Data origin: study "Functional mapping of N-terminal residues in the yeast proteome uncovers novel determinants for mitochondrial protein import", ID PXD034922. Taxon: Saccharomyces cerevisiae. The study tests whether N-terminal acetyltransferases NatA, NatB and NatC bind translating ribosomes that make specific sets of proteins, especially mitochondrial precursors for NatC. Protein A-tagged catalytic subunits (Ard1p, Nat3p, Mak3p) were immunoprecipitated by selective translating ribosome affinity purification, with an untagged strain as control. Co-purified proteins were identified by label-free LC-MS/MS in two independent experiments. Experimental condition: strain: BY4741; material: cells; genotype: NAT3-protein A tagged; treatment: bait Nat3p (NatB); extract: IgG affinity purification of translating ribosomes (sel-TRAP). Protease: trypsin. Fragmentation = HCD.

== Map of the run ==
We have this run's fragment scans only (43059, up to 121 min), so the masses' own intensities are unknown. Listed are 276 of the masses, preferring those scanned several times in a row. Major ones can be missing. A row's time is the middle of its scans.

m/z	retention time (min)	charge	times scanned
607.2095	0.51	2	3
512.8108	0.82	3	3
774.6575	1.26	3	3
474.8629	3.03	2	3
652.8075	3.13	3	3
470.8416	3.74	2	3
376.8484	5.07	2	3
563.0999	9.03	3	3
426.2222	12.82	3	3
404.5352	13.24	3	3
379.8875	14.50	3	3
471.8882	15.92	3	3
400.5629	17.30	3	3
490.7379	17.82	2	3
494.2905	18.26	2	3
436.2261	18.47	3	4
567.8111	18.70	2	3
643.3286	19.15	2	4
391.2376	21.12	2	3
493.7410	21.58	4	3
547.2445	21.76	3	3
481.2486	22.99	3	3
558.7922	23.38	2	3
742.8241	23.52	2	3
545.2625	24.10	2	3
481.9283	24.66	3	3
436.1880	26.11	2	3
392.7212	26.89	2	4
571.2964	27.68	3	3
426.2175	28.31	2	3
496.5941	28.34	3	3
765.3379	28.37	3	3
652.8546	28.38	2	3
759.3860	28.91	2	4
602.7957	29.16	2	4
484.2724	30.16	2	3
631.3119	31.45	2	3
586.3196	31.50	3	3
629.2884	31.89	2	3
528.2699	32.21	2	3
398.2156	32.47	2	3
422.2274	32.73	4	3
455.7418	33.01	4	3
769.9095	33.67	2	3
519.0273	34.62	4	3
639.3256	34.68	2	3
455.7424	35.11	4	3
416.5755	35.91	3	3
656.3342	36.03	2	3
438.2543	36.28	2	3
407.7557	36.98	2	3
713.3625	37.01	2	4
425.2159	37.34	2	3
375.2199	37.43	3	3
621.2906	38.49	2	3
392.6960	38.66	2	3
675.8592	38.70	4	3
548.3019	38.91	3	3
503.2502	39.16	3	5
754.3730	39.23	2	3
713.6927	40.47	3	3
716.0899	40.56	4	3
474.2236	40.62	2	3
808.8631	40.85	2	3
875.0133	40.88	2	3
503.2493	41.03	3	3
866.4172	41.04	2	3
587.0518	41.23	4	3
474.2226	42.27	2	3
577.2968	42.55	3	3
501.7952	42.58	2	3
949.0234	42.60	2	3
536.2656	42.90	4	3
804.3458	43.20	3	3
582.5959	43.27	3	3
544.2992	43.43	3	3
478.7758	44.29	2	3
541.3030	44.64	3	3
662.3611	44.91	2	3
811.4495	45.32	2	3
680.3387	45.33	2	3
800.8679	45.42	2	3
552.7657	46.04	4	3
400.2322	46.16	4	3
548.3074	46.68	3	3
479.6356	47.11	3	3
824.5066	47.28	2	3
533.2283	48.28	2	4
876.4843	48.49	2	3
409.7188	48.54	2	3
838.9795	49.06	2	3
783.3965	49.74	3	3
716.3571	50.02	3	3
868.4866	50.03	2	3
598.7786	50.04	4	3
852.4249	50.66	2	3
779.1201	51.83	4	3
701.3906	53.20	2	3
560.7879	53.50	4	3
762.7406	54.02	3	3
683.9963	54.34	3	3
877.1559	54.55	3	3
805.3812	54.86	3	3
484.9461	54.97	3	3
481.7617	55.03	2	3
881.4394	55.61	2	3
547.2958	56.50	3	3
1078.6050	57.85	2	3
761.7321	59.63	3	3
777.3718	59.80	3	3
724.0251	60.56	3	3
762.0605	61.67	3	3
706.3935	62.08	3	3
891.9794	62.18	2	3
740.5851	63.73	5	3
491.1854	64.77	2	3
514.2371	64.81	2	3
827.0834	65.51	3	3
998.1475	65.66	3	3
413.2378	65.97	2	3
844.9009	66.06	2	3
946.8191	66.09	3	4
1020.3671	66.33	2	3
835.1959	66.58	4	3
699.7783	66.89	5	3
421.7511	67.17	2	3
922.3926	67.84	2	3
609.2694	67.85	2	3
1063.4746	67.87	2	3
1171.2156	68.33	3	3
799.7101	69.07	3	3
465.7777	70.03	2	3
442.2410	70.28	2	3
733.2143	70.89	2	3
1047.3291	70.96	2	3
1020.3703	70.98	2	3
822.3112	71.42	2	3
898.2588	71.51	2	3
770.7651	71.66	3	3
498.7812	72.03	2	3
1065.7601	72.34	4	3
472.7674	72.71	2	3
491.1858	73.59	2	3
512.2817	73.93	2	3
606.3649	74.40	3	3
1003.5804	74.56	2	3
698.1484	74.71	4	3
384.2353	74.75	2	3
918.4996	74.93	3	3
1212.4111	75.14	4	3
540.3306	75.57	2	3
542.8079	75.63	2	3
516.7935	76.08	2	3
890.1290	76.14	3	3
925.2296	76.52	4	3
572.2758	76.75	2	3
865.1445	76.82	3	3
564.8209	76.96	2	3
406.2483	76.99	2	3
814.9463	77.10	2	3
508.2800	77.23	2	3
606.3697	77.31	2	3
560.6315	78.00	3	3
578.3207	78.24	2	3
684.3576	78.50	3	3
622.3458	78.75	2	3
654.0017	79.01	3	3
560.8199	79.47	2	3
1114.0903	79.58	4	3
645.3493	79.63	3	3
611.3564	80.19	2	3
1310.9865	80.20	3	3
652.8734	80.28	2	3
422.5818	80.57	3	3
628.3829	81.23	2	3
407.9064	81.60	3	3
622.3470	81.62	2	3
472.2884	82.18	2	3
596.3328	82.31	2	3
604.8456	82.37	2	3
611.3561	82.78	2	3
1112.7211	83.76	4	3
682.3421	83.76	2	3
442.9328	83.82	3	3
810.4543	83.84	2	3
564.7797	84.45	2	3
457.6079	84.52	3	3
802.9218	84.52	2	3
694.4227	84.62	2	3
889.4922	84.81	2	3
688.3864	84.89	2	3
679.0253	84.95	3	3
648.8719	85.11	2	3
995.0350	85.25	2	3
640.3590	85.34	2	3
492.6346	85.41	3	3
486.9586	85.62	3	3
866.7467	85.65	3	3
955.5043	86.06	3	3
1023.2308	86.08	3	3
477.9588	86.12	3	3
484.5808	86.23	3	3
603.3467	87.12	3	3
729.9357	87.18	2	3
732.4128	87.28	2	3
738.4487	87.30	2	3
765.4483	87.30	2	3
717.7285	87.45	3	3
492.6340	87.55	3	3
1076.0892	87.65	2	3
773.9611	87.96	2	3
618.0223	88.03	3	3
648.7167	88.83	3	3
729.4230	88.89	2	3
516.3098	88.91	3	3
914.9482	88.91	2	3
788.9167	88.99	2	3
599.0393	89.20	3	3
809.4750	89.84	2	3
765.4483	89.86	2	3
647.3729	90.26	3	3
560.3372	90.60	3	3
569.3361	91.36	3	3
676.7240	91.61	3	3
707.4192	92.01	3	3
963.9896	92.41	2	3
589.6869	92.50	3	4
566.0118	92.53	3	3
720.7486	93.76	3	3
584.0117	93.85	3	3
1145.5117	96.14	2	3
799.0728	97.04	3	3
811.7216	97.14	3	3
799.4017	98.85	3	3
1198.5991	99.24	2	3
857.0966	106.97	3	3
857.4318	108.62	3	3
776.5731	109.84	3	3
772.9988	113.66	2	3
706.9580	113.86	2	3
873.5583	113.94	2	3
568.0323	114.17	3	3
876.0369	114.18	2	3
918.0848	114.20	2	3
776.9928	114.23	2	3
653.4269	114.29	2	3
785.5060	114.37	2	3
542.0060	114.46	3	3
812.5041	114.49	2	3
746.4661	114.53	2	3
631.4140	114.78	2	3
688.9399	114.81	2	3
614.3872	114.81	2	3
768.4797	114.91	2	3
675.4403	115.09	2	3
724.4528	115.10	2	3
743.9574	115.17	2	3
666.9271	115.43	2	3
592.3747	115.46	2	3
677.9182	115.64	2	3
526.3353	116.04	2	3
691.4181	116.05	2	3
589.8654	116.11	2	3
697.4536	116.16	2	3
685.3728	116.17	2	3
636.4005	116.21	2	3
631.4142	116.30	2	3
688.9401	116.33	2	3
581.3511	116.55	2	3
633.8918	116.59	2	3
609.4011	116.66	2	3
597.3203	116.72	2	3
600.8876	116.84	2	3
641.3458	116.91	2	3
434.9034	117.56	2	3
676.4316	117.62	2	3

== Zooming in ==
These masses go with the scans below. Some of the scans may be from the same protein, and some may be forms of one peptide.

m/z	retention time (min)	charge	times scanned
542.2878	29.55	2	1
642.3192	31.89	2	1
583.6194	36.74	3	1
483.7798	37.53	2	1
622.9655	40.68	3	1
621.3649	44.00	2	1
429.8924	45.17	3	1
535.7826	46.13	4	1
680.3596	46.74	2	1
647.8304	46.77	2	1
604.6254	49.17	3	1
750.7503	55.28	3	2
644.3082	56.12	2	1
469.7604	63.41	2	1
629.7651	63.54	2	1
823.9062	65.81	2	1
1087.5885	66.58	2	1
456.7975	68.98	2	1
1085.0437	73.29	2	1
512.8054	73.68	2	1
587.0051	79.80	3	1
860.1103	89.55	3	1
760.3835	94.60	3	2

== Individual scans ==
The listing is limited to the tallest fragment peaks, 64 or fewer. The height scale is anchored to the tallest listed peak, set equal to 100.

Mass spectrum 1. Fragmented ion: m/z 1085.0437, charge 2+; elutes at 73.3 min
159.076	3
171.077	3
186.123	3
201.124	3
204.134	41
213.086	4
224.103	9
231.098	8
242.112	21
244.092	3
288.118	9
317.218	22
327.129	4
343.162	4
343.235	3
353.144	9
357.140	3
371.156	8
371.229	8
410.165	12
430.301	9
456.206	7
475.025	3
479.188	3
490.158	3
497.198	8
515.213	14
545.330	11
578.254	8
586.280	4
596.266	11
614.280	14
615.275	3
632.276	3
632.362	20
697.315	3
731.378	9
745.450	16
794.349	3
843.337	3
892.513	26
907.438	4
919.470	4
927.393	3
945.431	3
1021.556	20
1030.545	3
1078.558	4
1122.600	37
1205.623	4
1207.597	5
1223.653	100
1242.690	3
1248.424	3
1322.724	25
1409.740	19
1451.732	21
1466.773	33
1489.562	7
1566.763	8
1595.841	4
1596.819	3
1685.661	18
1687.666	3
First choice: SGK[Acetyl]ASTEGSVTTEFLSDIIGK (leaning) / [Acetyl]-SGKASTEGSVTTEFLSDIIGK (doubtful)
Source protein: LSM complex subunit LSM6 (LSM6, Q06406)
Assignments (first sequence): {"internal AS": 159.08, "y2-H2O": 186.12, "internal VT": 201.12, "y2": 204.13, "internal TE-H2O": 213.09, "internal TE": 231.10, "internal TEG": 288.12, "y3": 317.22, "y4": 430.30, "b5-NH3": 456.21, "y5": 545.33, "y6": 632.36, "y7": 745.45, "y8": 892.51, "y9": 1021.56, "y10": 1122.60, "y11": 1223.65, "y12": 1322.72, "y14": 1466.77}

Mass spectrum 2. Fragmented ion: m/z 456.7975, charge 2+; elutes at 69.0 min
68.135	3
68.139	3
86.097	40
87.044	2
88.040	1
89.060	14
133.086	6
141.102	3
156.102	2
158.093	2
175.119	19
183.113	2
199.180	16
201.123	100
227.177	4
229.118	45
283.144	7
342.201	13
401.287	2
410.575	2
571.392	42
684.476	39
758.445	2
First choice: DILIGLLR (confident)
Source protein: Elongator complex protein 3 (ELP3, Q02908)
Assignments: {"imm L/I": 86.10, "a1": 88.04, "y1-NH3": 158.09, "y1": 175.12, "internal IL-CO": 199.18, "a2": 201.12, "internal IL": 227.18, "b2": 229.12, "b3": 342.20, "y3": 401.29, "y5": 571.39, "y6": 684.48}

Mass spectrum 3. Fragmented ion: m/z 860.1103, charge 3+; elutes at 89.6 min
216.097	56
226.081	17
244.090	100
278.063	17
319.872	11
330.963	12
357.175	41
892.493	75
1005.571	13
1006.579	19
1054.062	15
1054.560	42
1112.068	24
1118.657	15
First choice: NELDPEADSFDKVILPIASMFVK (fairly confident)
Source protein: SWI5-dependent HO expression protein 2 (SHE2, P36068)
Assignments: {"a2": 216.10, "b2-H2O": 226.08, "b2": 244.09, "b3": 357.18, "y8": 892.49, "y9": 1005.57, "y19^2": 1054.06, "y10": 1118.66}

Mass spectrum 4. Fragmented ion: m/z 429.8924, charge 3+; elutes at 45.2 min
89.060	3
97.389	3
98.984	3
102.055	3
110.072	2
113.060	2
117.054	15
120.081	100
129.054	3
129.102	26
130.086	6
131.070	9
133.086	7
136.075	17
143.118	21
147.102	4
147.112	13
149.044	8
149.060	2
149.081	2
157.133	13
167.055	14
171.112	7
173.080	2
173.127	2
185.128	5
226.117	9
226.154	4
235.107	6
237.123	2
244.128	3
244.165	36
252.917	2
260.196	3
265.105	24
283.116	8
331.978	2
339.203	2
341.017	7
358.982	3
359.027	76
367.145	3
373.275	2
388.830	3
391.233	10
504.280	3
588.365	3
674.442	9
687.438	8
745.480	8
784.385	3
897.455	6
First choice: FDKLETYFPK (confident)
Source protein: Nucleolar pre-ribosomal-associated protein 2 (URB2, P47108)
Assignments: {"imm E": 102.06, "imm F": 120.08, "y1-H2O": 129.10, "y1-NH3": 130.09, "imm Y": 136.08, "y1": 147.11, "y2-H2O": 226.15, "a2": 235.11, "b4-NH3^2": 244.13, "y2": 244.17, "y3": 391.23, "b4": 504.28, "y6": 784.39}

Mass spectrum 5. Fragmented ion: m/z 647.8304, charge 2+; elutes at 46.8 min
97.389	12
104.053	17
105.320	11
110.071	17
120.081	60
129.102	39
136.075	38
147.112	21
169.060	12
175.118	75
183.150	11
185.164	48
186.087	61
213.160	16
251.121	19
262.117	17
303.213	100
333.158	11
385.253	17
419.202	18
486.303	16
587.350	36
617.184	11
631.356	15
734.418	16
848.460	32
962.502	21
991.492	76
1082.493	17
First choice: ANFNNFTTPLR (confident)
Source protein: Anaphase-promoting complex subunit 9 (APC9, Q12107)
Assignments: {"imm F": 120.08, "b2-NH3": 169.06, "y1": 175.12, "b2": 186.09, "internal NF": 262.12, "b3": 333.16, "y3": 385.25, "y4": 486.30, "y5": 587.35, "y6": 734.42, "y7": 848.46, "y8": 962.50}

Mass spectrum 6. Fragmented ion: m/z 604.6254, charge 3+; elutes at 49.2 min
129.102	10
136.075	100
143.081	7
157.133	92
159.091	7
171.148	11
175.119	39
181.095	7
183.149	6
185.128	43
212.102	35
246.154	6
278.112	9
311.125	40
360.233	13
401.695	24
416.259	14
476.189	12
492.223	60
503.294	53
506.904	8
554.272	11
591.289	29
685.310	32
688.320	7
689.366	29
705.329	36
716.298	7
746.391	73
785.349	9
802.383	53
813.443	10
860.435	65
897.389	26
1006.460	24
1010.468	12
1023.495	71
First choice: VVSHMMPDLPNVGMER (confident)
Source protein: Elongator complex protein 3 (ELP3, Q02908)
Assignments: {"a2": 171.15, "y1": 175.12, "y7^2": 401.70, "y4": 492.22, "b5": 554.27, "y5": 591.29, "b6": 685.31, "y6": 705.33, "y7-NH3": 785.35, "y7": 802.38, "b8": 897.39, "b9": 1010.47}

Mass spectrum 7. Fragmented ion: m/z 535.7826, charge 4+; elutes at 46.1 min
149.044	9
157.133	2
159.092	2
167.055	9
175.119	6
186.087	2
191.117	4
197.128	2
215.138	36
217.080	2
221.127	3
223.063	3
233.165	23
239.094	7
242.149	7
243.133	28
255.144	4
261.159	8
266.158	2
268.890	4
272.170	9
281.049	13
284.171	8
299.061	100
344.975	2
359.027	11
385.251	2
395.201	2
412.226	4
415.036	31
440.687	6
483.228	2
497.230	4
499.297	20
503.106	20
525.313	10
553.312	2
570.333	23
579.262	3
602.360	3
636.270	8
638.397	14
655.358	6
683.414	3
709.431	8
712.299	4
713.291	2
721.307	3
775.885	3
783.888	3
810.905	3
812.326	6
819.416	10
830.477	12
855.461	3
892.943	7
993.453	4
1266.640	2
First choice: IELFAN[Deamidated]GKDEANQALLQHK (fairly confident)
Source protein: CCR4-Not complex 3'-5'-exoribonuclease subunit Ccr4 (CCR4, P31384)
Assignments: {"a2": 215.14, "b2": 243.13, "y2-H2O": 266.16, "y2": 284.17, "y3-NH3": 395.20, "y3": 412.23, "y4": 525.31, "y5": 638.40, "y6": 709.43, "y14^2": 783.89, "y15-NH3^2": 810.91, "y15^2": 819.42, "y16^2": 892.94, "y11": 1266.64}

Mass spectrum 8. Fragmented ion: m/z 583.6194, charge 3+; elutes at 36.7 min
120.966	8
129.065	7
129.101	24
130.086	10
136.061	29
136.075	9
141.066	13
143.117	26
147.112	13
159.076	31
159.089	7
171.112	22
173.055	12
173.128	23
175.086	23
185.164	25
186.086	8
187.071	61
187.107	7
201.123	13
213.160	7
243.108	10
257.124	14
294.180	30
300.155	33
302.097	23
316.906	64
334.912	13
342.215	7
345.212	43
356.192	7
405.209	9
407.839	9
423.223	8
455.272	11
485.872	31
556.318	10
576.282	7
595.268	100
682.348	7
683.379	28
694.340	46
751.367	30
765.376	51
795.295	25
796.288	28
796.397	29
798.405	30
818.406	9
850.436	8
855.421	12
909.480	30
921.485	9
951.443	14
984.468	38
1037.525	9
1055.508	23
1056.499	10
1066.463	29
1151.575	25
First choice: RIGQEVDGEAVGDEFK (confident)
Source protein: Small ribosomal subunit protein eS6A (RPS6A, P0CX37)
Assignments: {"y1-H2O": 129.10, "y1-NH3": 130.09, "y1": 147.11, "y2": 294.18, "internal EAV": 300.16, "internal DGE": 302.10, "y3-H2O": 405.21, "y3": 423.22, "b4": 455.27, "y5": 595.27, "b6": 683.38, "y6": 694.34, "y7": 765.38, "b7": 798.41, "b8": 855.42, "y9": 951.44, "b9": 984.47, "b10": 1055.51, "y10": 1066.46}

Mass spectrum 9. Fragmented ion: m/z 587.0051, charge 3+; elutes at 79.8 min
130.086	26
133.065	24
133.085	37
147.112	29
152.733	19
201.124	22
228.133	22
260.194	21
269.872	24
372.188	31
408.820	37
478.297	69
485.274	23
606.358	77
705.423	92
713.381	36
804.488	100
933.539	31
First choice: IGSNLLDLEVVQFAIK (confident)
Source protein: SWI5-dependent HO expression protein 2 (SHE2, P36068)
Assignments: {"y1-NH3": 130.09, "y1": 147.11, "internal NL": 228.13, "y2": 260.19, "b4": 372.19, "y4": 478.30, "b5": 485.27, "y5": 606.36, "y6": 705.42, "b7": 713.38, "y7": 804.49, "y8": 933.54}

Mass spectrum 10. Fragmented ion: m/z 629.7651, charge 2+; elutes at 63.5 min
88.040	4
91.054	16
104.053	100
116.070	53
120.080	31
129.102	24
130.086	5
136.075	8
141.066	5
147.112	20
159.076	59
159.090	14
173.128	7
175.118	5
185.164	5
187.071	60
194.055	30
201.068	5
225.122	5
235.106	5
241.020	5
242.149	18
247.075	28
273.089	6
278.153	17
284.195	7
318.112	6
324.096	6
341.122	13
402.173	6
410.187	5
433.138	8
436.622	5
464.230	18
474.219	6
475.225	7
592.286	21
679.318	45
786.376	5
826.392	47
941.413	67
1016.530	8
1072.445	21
First choice: DAMDFSGAWMK (confident)
Source protein: CCR4-Not complex 3'-5'-exoribonuclease subunit Ccr4 (CCR4, P31384)
Assignments: {"a1": 88.04, "imm M": 104.05, "imm F": 120.08, "y1-H2O": 129.10, "y1-NH3": 130.09, "y1": 147.11, "a2": 159.08, "imm W": 159.09, "b2": 187.07, "internal FS": 235.11, "internal MD": 247.08, "y2": 278.15, "b3": 318.11, "internal SGAW": 402.17, "b4": 433.14, "y3": 464.23, "y5": 592.29, "y6": 679.32, "y7": 826.39, "y8": 941.41, "y9": 1072.45}

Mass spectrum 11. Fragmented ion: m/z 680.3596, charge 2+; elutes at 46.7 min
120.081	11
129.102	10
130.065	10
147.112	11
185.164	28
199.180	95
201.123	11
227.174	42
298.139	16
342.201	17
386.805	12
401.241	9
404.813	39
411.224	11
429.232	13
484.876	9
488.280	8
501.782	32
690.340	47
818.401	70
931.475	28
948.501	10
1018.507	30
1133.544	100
First choice: LLDSLQSDEIAR (confident)
Source protein: BNI1-related protein 1 (BNR1, P40450)
Assignments: {"a2": 199.18, "internal SL": 201.12, "b2": 227.17, "b3": 342.20, "b4-H2O": 411.22, "b4": 429.23, "y4": 488.28, "y6": 690.34, "y7": 818.40, "y8": 931.48, "y9": 1018.51, "y10": 1133.54}

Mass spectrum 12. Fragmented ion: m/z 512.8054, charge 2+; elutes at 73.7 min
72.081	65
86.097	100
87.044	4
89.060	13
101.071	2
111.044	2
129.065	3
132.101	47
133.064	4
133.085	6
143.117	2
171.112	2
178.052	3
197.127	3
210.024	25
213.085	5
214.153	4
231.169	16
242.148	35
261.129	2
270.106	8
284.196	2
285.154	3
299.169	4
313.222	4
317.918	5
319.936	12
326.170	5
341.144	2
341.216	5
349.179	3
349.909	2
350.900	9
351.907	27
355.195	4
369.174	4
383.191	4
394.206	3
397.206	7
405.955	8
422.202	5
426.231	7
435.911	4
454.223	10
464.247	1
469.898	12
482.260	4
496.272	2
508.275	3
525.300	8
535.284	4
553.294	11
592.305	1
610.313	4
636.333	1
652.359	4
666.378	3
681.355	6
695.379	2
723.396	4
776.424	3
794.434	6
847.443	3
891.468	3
First choice: GAIVGPDLAVL (confident)
Source protein: Small ribosomal subunit protein eS6A (RPS6A, P0CX37)
Assignments: {"imm V": 72.08, "imm L/I": 86.10, "a2": 101.07, "b2": 129.07, "y1": 132.10, "internal AV-CO": 143.12, "internal AV": 171.11, "internal PD": 213.09, "a3": 214.15, "y2": 231.17, "b3": 242.15, "internal GPD": 270.11, "y3-H2O": 284.20, "a4": 313.22, "internal PDL": 326.17, "b4": 341.22, "internal VGPD": 369.17, "internal GPDL": 383.19, "internal PDLA": 397.21, "internal PDLAV": 496.27, "b7-H2O": 592.31, "b7": 610.31, "y7-H2O": 666.38, "b8": 723.40, "b9-H2O": 776.42, "b9": 794.43}

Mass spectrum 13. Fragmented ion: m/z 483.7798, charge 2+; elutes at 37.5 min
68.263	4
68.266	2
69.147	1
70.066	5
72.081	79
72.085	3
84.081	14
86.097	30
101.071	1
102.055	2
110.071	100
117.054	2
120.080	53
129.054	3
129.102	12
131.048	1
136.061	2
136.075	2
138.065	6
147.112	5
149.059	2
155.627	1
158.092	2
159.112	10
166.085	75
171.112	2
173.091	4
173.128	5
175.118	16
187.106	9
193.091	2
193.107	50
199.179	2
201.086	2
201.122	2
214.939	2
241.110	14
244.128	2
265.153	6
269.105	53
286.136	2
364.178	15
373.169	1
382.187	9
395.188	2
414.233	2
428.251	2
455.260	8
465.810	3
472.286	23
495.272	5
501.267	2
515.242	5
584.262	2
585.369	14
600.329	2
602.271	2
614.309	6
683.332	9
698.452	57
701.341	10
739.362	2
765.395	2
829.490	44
First choice: HMLLPSLR (confident)
Source protein: Nucleolar pre-ribosomal-associated protein 2 (URB2, P47108)
Assignments: {"imm P": 70.07, "imm L/I": 86.10, "imm H": 110.07, "y1-NH3": 158.09, "internal SL-CO": 173.13, "y1": 175.12, "internal SL": 201.12, "a2": 241.11, "b2": 269.11, "b3-H2O": 364.18, "b3": 382.19, "y4-NH3": 455.26, "y4": 472.29, "b4": 495.27, "y5": 585.37, "y6": 698.45, "y7": 829.49}

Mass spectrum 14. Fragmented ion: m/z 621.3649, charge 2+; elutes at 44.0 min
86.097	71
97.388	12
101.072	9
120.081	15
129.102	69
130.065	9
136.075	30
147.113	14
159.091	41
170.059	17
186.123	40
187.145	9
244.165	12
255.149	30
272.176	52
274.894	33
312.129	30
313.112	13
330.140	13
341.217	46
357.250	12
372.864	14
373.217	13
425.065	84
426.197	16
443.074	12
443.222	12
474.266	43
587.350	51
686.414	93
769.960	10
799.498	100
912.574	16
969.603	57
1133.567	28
First choice: NGTGIIVITPTR (confident)
Source protein: ATP-dependent RNA helicase HAS1 (HAS1, Q03532)
Assignments: {"imm L/I": 86.10, "b4-H2O": 312.13, "b4-NH3": 313.11, "b4": 330.14, "y3": 373.22, "b5-NH3": 426.20, "b5": 443.22, "y4": 474.27, "y5": 587.35, "y6": 686.41, "y7": 799.50, "y8": 912.57, "y9": 969.60}

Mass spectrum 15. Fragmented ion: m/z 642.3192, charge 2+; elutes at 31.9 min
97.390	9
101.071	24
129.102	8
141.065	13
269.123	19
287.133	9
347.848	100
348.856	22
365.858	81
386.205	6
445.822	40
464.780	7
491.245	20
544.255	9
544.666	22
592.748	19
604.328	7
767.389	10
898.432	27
First choice: GTQVMYISEQK (confident)
Source protein: LSM complex subunit LSM6 (LSM6, Q06406)
Assignments: {"imm Q": 101.07, "y1-H2O": 129.10, "b2-H2O": 141.07, "b3-H2O": 269.12, "b3": 287.13, "b4": 386.21, "y4": 491.25, "y5": 604.33, "y6": 767.39, "y7": 898.43}

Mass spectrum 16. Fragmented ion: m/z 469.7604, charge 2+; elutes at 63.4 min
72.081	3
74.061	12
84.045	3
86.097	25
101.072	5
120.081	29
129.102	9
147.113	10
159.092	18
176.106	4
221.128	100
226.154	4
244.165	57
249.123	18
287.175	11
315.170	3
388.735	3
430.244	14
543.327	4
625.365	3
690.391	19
First choice: TFFLWPK (confident)
Source protein: Nucleolar pre-ribosomal-associated protein 2 (URB2, P47108)
Assignments: {"a1": 74.06, "imm L/I": 86.10, "imm F": 120.08, "y1-H2O": 129.10, "y1": 147.11, "imm W": 159.09, "a2": 221.13, "y2-H2O": 226.15, "y2": 244.17, "b2": 249.12, "y3": 430.24, "y4": 543.33, "y5": 690.39}

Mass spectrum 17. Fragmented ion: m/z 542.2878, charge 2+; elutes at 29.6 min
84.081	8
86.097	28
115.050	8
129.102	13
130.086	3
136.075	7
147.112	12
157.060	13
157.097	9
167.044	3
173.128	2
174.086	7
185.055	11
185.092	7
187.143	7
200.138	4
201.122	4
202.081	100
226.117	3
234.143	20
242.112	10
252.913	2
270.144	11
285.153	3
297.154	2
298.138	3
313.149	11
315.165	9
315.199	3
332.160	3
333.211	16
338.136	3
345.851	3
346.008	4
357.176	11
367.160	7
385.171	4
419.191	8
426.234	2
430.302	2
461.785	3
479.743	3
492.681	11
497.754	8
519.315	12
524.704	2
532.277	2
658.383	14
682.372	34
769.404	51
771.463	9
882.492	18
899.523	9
First choice: SNLSYSVVSK (confident)
Source protein: Nucleolar pre-ribosomal-associated protein 2 (URB2, P47108)
Assignments: {"imm K-NH3": 84.08, "imm L/I": 86.10, "y1-H2O": 129.10, "y1-NH3": 130.09, "imm Y": 136.08, "y1": 147.11, "internal LS-CO": 173.13, "a2": 174.09, "b2-NH3": 185.06, "internal LS": 201.12, "b2": 202.08, "y2": 234.14, "b3-H2O": 297.15, "b3-NH3": 298.14, "b3": 315.17, "y3-H2O": 315.20, "y3": 333.21, "internal SYS": 338.14, "b4-NH3": 385.17, "y5": 519.32, "y6": 682.37, "y7": 769.40, "y8": 882.49}
Probable second peptide in the scan: SPGAIGGNAVLK (2+), giving b2 185.09, b3 242.11, b4 313.15, b5 426.23, y4 430.30, y7 658.38, y8 771.46, y10 899.52

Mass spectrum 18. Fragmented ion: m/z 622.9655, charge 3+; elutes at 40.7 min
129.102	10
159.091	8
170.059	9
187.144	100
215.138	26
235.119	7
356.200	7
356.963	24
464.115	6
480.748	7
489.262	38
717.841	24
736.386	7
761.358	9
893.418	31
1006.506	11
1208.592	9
First choice: TIMSPEMAISETGDEKK (fairly confident)
Source protein: Nucleolar pre-ribosomal-associated protein 2 (URB2, P47108)
Assignments: {"y1-H2O": 129.10, "a2": 187.14, "b2": 215.14, "y13^2": 717.84, "y14^2": 761.36, "y8": 893.42, "y9": 1006.51, "y11": 1208.59}

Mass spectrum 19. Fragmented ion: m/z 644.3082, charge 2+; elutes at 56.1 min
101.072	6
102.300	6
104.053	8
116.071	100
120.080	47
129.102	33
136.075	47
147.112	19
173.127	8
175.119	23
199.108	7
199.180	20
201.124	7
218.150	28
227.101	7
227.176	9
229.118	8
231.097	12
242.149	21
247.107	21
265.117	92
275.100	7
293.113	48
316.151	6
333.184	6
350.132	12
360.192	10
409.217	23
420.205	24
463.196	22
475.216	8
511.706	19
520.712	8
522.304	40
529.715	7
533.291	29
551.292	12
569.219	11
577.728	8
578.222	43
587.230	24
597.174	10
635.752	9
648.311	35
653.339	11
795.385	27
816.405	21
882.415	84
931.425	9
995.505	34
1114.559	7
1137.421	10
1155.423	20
First choice: EYISFDLSDAK (confident)
Source protein: Nucleolar pre-ribosomal-associated protein 2 (URB2, P47108)
Assignments: {"imm F": 120.08, "y1-H2O": 129.10, "imm Y": 136.08, "y1": 147.11, "y2-NH3": 201.12, "y2": 218.15, "internal DL": 229.12, "a2": 265.12, "b2-H2O": 275.10, "b2": 293.11, "y3-NH3": 316.15, "internal SFD": 350.13, "y4": 420.21, "b4-H2O": 475.22, "y5": 533.29, "y6": 648.31, "y7": 795.39, "y8": 882.42, "y9": 995.51}
Probable second peptide in the scan: IKNVQTDSLDYMIFSR (3+), giving y1 175.12, y3 409.22, y4 522.30, y5 653.34, y6 816.41, y7 931.43

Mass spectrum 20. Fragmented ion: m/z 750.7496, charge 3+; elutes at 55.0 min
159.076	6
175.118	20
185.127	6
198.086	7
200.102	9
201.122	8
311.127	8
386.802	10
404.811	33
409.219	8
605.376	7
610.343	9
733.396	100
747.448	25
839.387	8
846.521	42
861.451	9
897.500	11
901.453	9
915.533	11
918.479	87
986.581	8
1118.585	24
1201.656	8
First choice: LQLHLAAVSAQSLGQPNIYAR (confident)
Source protein: CCR4-Not complex 3'-5'-exoribonuclease subunit Ccr4 (CCR4, P31384)
Assignments: {"internal SA": 159.08, "y1": 175.12, "internal LA": 185.13, "internal AQ": 200.10, "internal SL": 201.12, "y3": 409.22, "b5": 605.38, "b12^2": 610.34, "y6": 733.40, "b7": 747.45, "b8": 846.52, "y7": 861.45, "y8-NH3": 901.45, "b9-H2O": 915.53, "y8": 918.48, "b10-H2O": 986.58, "y10": 1118.59, "b12-H2O": 1201.66}

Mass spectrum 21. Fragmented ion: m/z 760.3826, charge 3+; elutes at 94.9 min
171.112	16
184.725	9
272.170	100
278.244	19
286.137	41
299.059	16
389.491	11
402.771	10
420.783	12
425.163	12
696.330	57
First choice: GLDIPAVDWIIQFDPPDDPR (tentative)
Source protein: ATP-dependent RNA helicase HAS1 (HAS1, Q03532), if the peptide is right
Assignments: {"b2": 171.11, "y2": 272.17, "b3": 286.14, "y6": 696.33}

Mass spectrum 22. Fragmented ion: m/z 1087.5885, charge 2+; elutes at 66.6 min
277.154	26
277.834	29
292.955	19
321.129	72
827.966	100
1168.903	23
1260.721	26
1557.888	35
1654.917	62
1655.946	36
First choice: LYDQPPSLASSNLSIAGSIIK (tentative)
Source protein: BNI1-related protein 1 (BNR1, P40450), if the peptide is right
Assignments: {"b2": 277.15, "y17^2": 827.97, "y13": 1260.72, "y16": 1557.89, "y17": 1654.92}

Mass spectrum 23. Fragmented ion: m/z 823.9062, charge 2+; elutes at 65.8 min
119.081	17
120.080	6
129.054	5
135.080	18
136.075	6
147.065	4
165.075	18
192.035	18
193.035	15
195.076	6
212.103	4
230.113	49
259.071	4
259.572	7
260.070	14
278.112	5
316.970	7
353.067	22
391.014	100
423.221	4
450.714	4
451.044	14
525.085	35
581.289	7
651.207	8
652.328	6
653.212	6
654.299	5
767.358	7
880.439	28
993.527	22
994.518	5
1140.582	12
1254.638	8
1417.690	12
First choice: TQYNFIIDASAFEK (confident)
Source protein: Nonsense-mediated decay protein 4 (NMD4, Q12129)
Assignments: {"imm F": 120.08, "imm Y": 136.08, "b2-H2O": 212.10, "b2": 230.11, "y3": 423.22, "y5": 581.29, "y6": 652.33, "b5": 654.30, "b6": 767.36, "b7": 880.44, "y9": 993.53, "y10": 1140.58, "y11": 1254.64, "y12": 1417.69}

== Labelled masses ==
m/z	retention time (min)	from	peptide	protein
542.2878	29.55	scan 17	SNLSYSVVSK	URB2
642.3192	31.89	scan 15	GTQVMYISEQK	LSM6
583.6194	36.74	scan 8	RIGQEVDGEAVGDEFK	RPS6A
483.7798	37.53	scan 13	HMLLPSLR	URB2
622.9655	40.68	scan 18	TIMSPEMAISETGDEKK	URB2
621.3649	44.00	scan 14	NGTGIIVITPTR	HAS1
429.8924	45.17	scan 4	FDKLETYFPK	URB2
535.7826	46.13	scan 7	IELFAN[Deamidated]GKDEANQALLQHK	CCR4
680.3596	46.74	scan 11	LLDSLQSDEIAR	BNR1
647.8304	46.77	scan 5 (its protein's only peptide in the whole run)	ANFNNFTTPLR	APC9 (rests on one peptide)
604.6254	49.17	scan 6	VVSHMMPDLPNVGMER	ELP3
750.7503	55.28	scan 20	LQLHLAAVSAQSLGQPNIYAR	CCR4
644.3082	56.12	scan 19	EYISFDLSDAK	URB2
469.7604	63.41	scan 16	TFFLWPK	URB2
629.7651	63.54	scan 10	DAMDFSGAWMK	CCR4
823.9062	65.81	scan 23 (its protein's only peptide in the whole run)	TQYNFIIDASAFEK	NMD4 (rests on one peptide)
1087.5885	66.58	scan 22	LYDQPPSLASSNLSIAGSIIK (uncertain)	BNR1, if the peptide is right
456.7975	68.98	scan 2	DILIGLLR	ELP3
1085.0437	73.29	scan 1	SGK[Acetyl]ASTEGSVTTEFLSDIIGK (site uncertain)	LSM6
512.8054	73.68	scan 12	GAIVGPDLAVL	RPS6A
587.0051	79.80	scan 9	IGSNLLDLEVVQFAIK	SHE2
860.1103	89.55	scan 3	NELDPEADSFDKVILPIASMFVK	SHE2
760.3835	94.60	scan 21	GLDIPAVDWIIQFDPPDDPR (uncertain)	HAS1, if the peptide is right

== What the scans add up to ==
- Scans 1 and 15: 2 peptides of LSM complex subunit LSM6 (LSM6, Q06406). These scans cover residues 2-22 and 75-85 of its 86 residues.
- Scans 2 and 6: 2 peptides of Elongator complex protein 3 (ELP3, Q02908). These scans cover residues 290-305 and 454-461 of its 557 residues.
- Scans 3 and 9: 2 peptides of SWI5-dependent HO expression protein 2 (SHE2, P36068). These scans cover residues 83-105 and 164-179 of its 246 residues.
- Scans 4, 13, 16, 17, 18 and 19: 6 peptides of Nucleolar pre-ribosomal-associated protein 2 (URB2, P47108). These scans cover residues 38-47, 107-113, 193-200, 531-541, 557-566 and 689-705 of its 1174 residues.
- Scans 7, 10 and 20: 3 peptides of CCR4-Not complex 3'-5'-exoribonuclease subunit Ccr4 (CCR4, P31384). These scans cover residues 159-179, 288-306 and 614-624 of its 837 residues.
- Scans 8 and 12: 2 peptides of Small ribosomal subunit protein eS6A (RPS6A, P0CX37). These scans cover residues 31-46 and 99-109 of its 236 residues.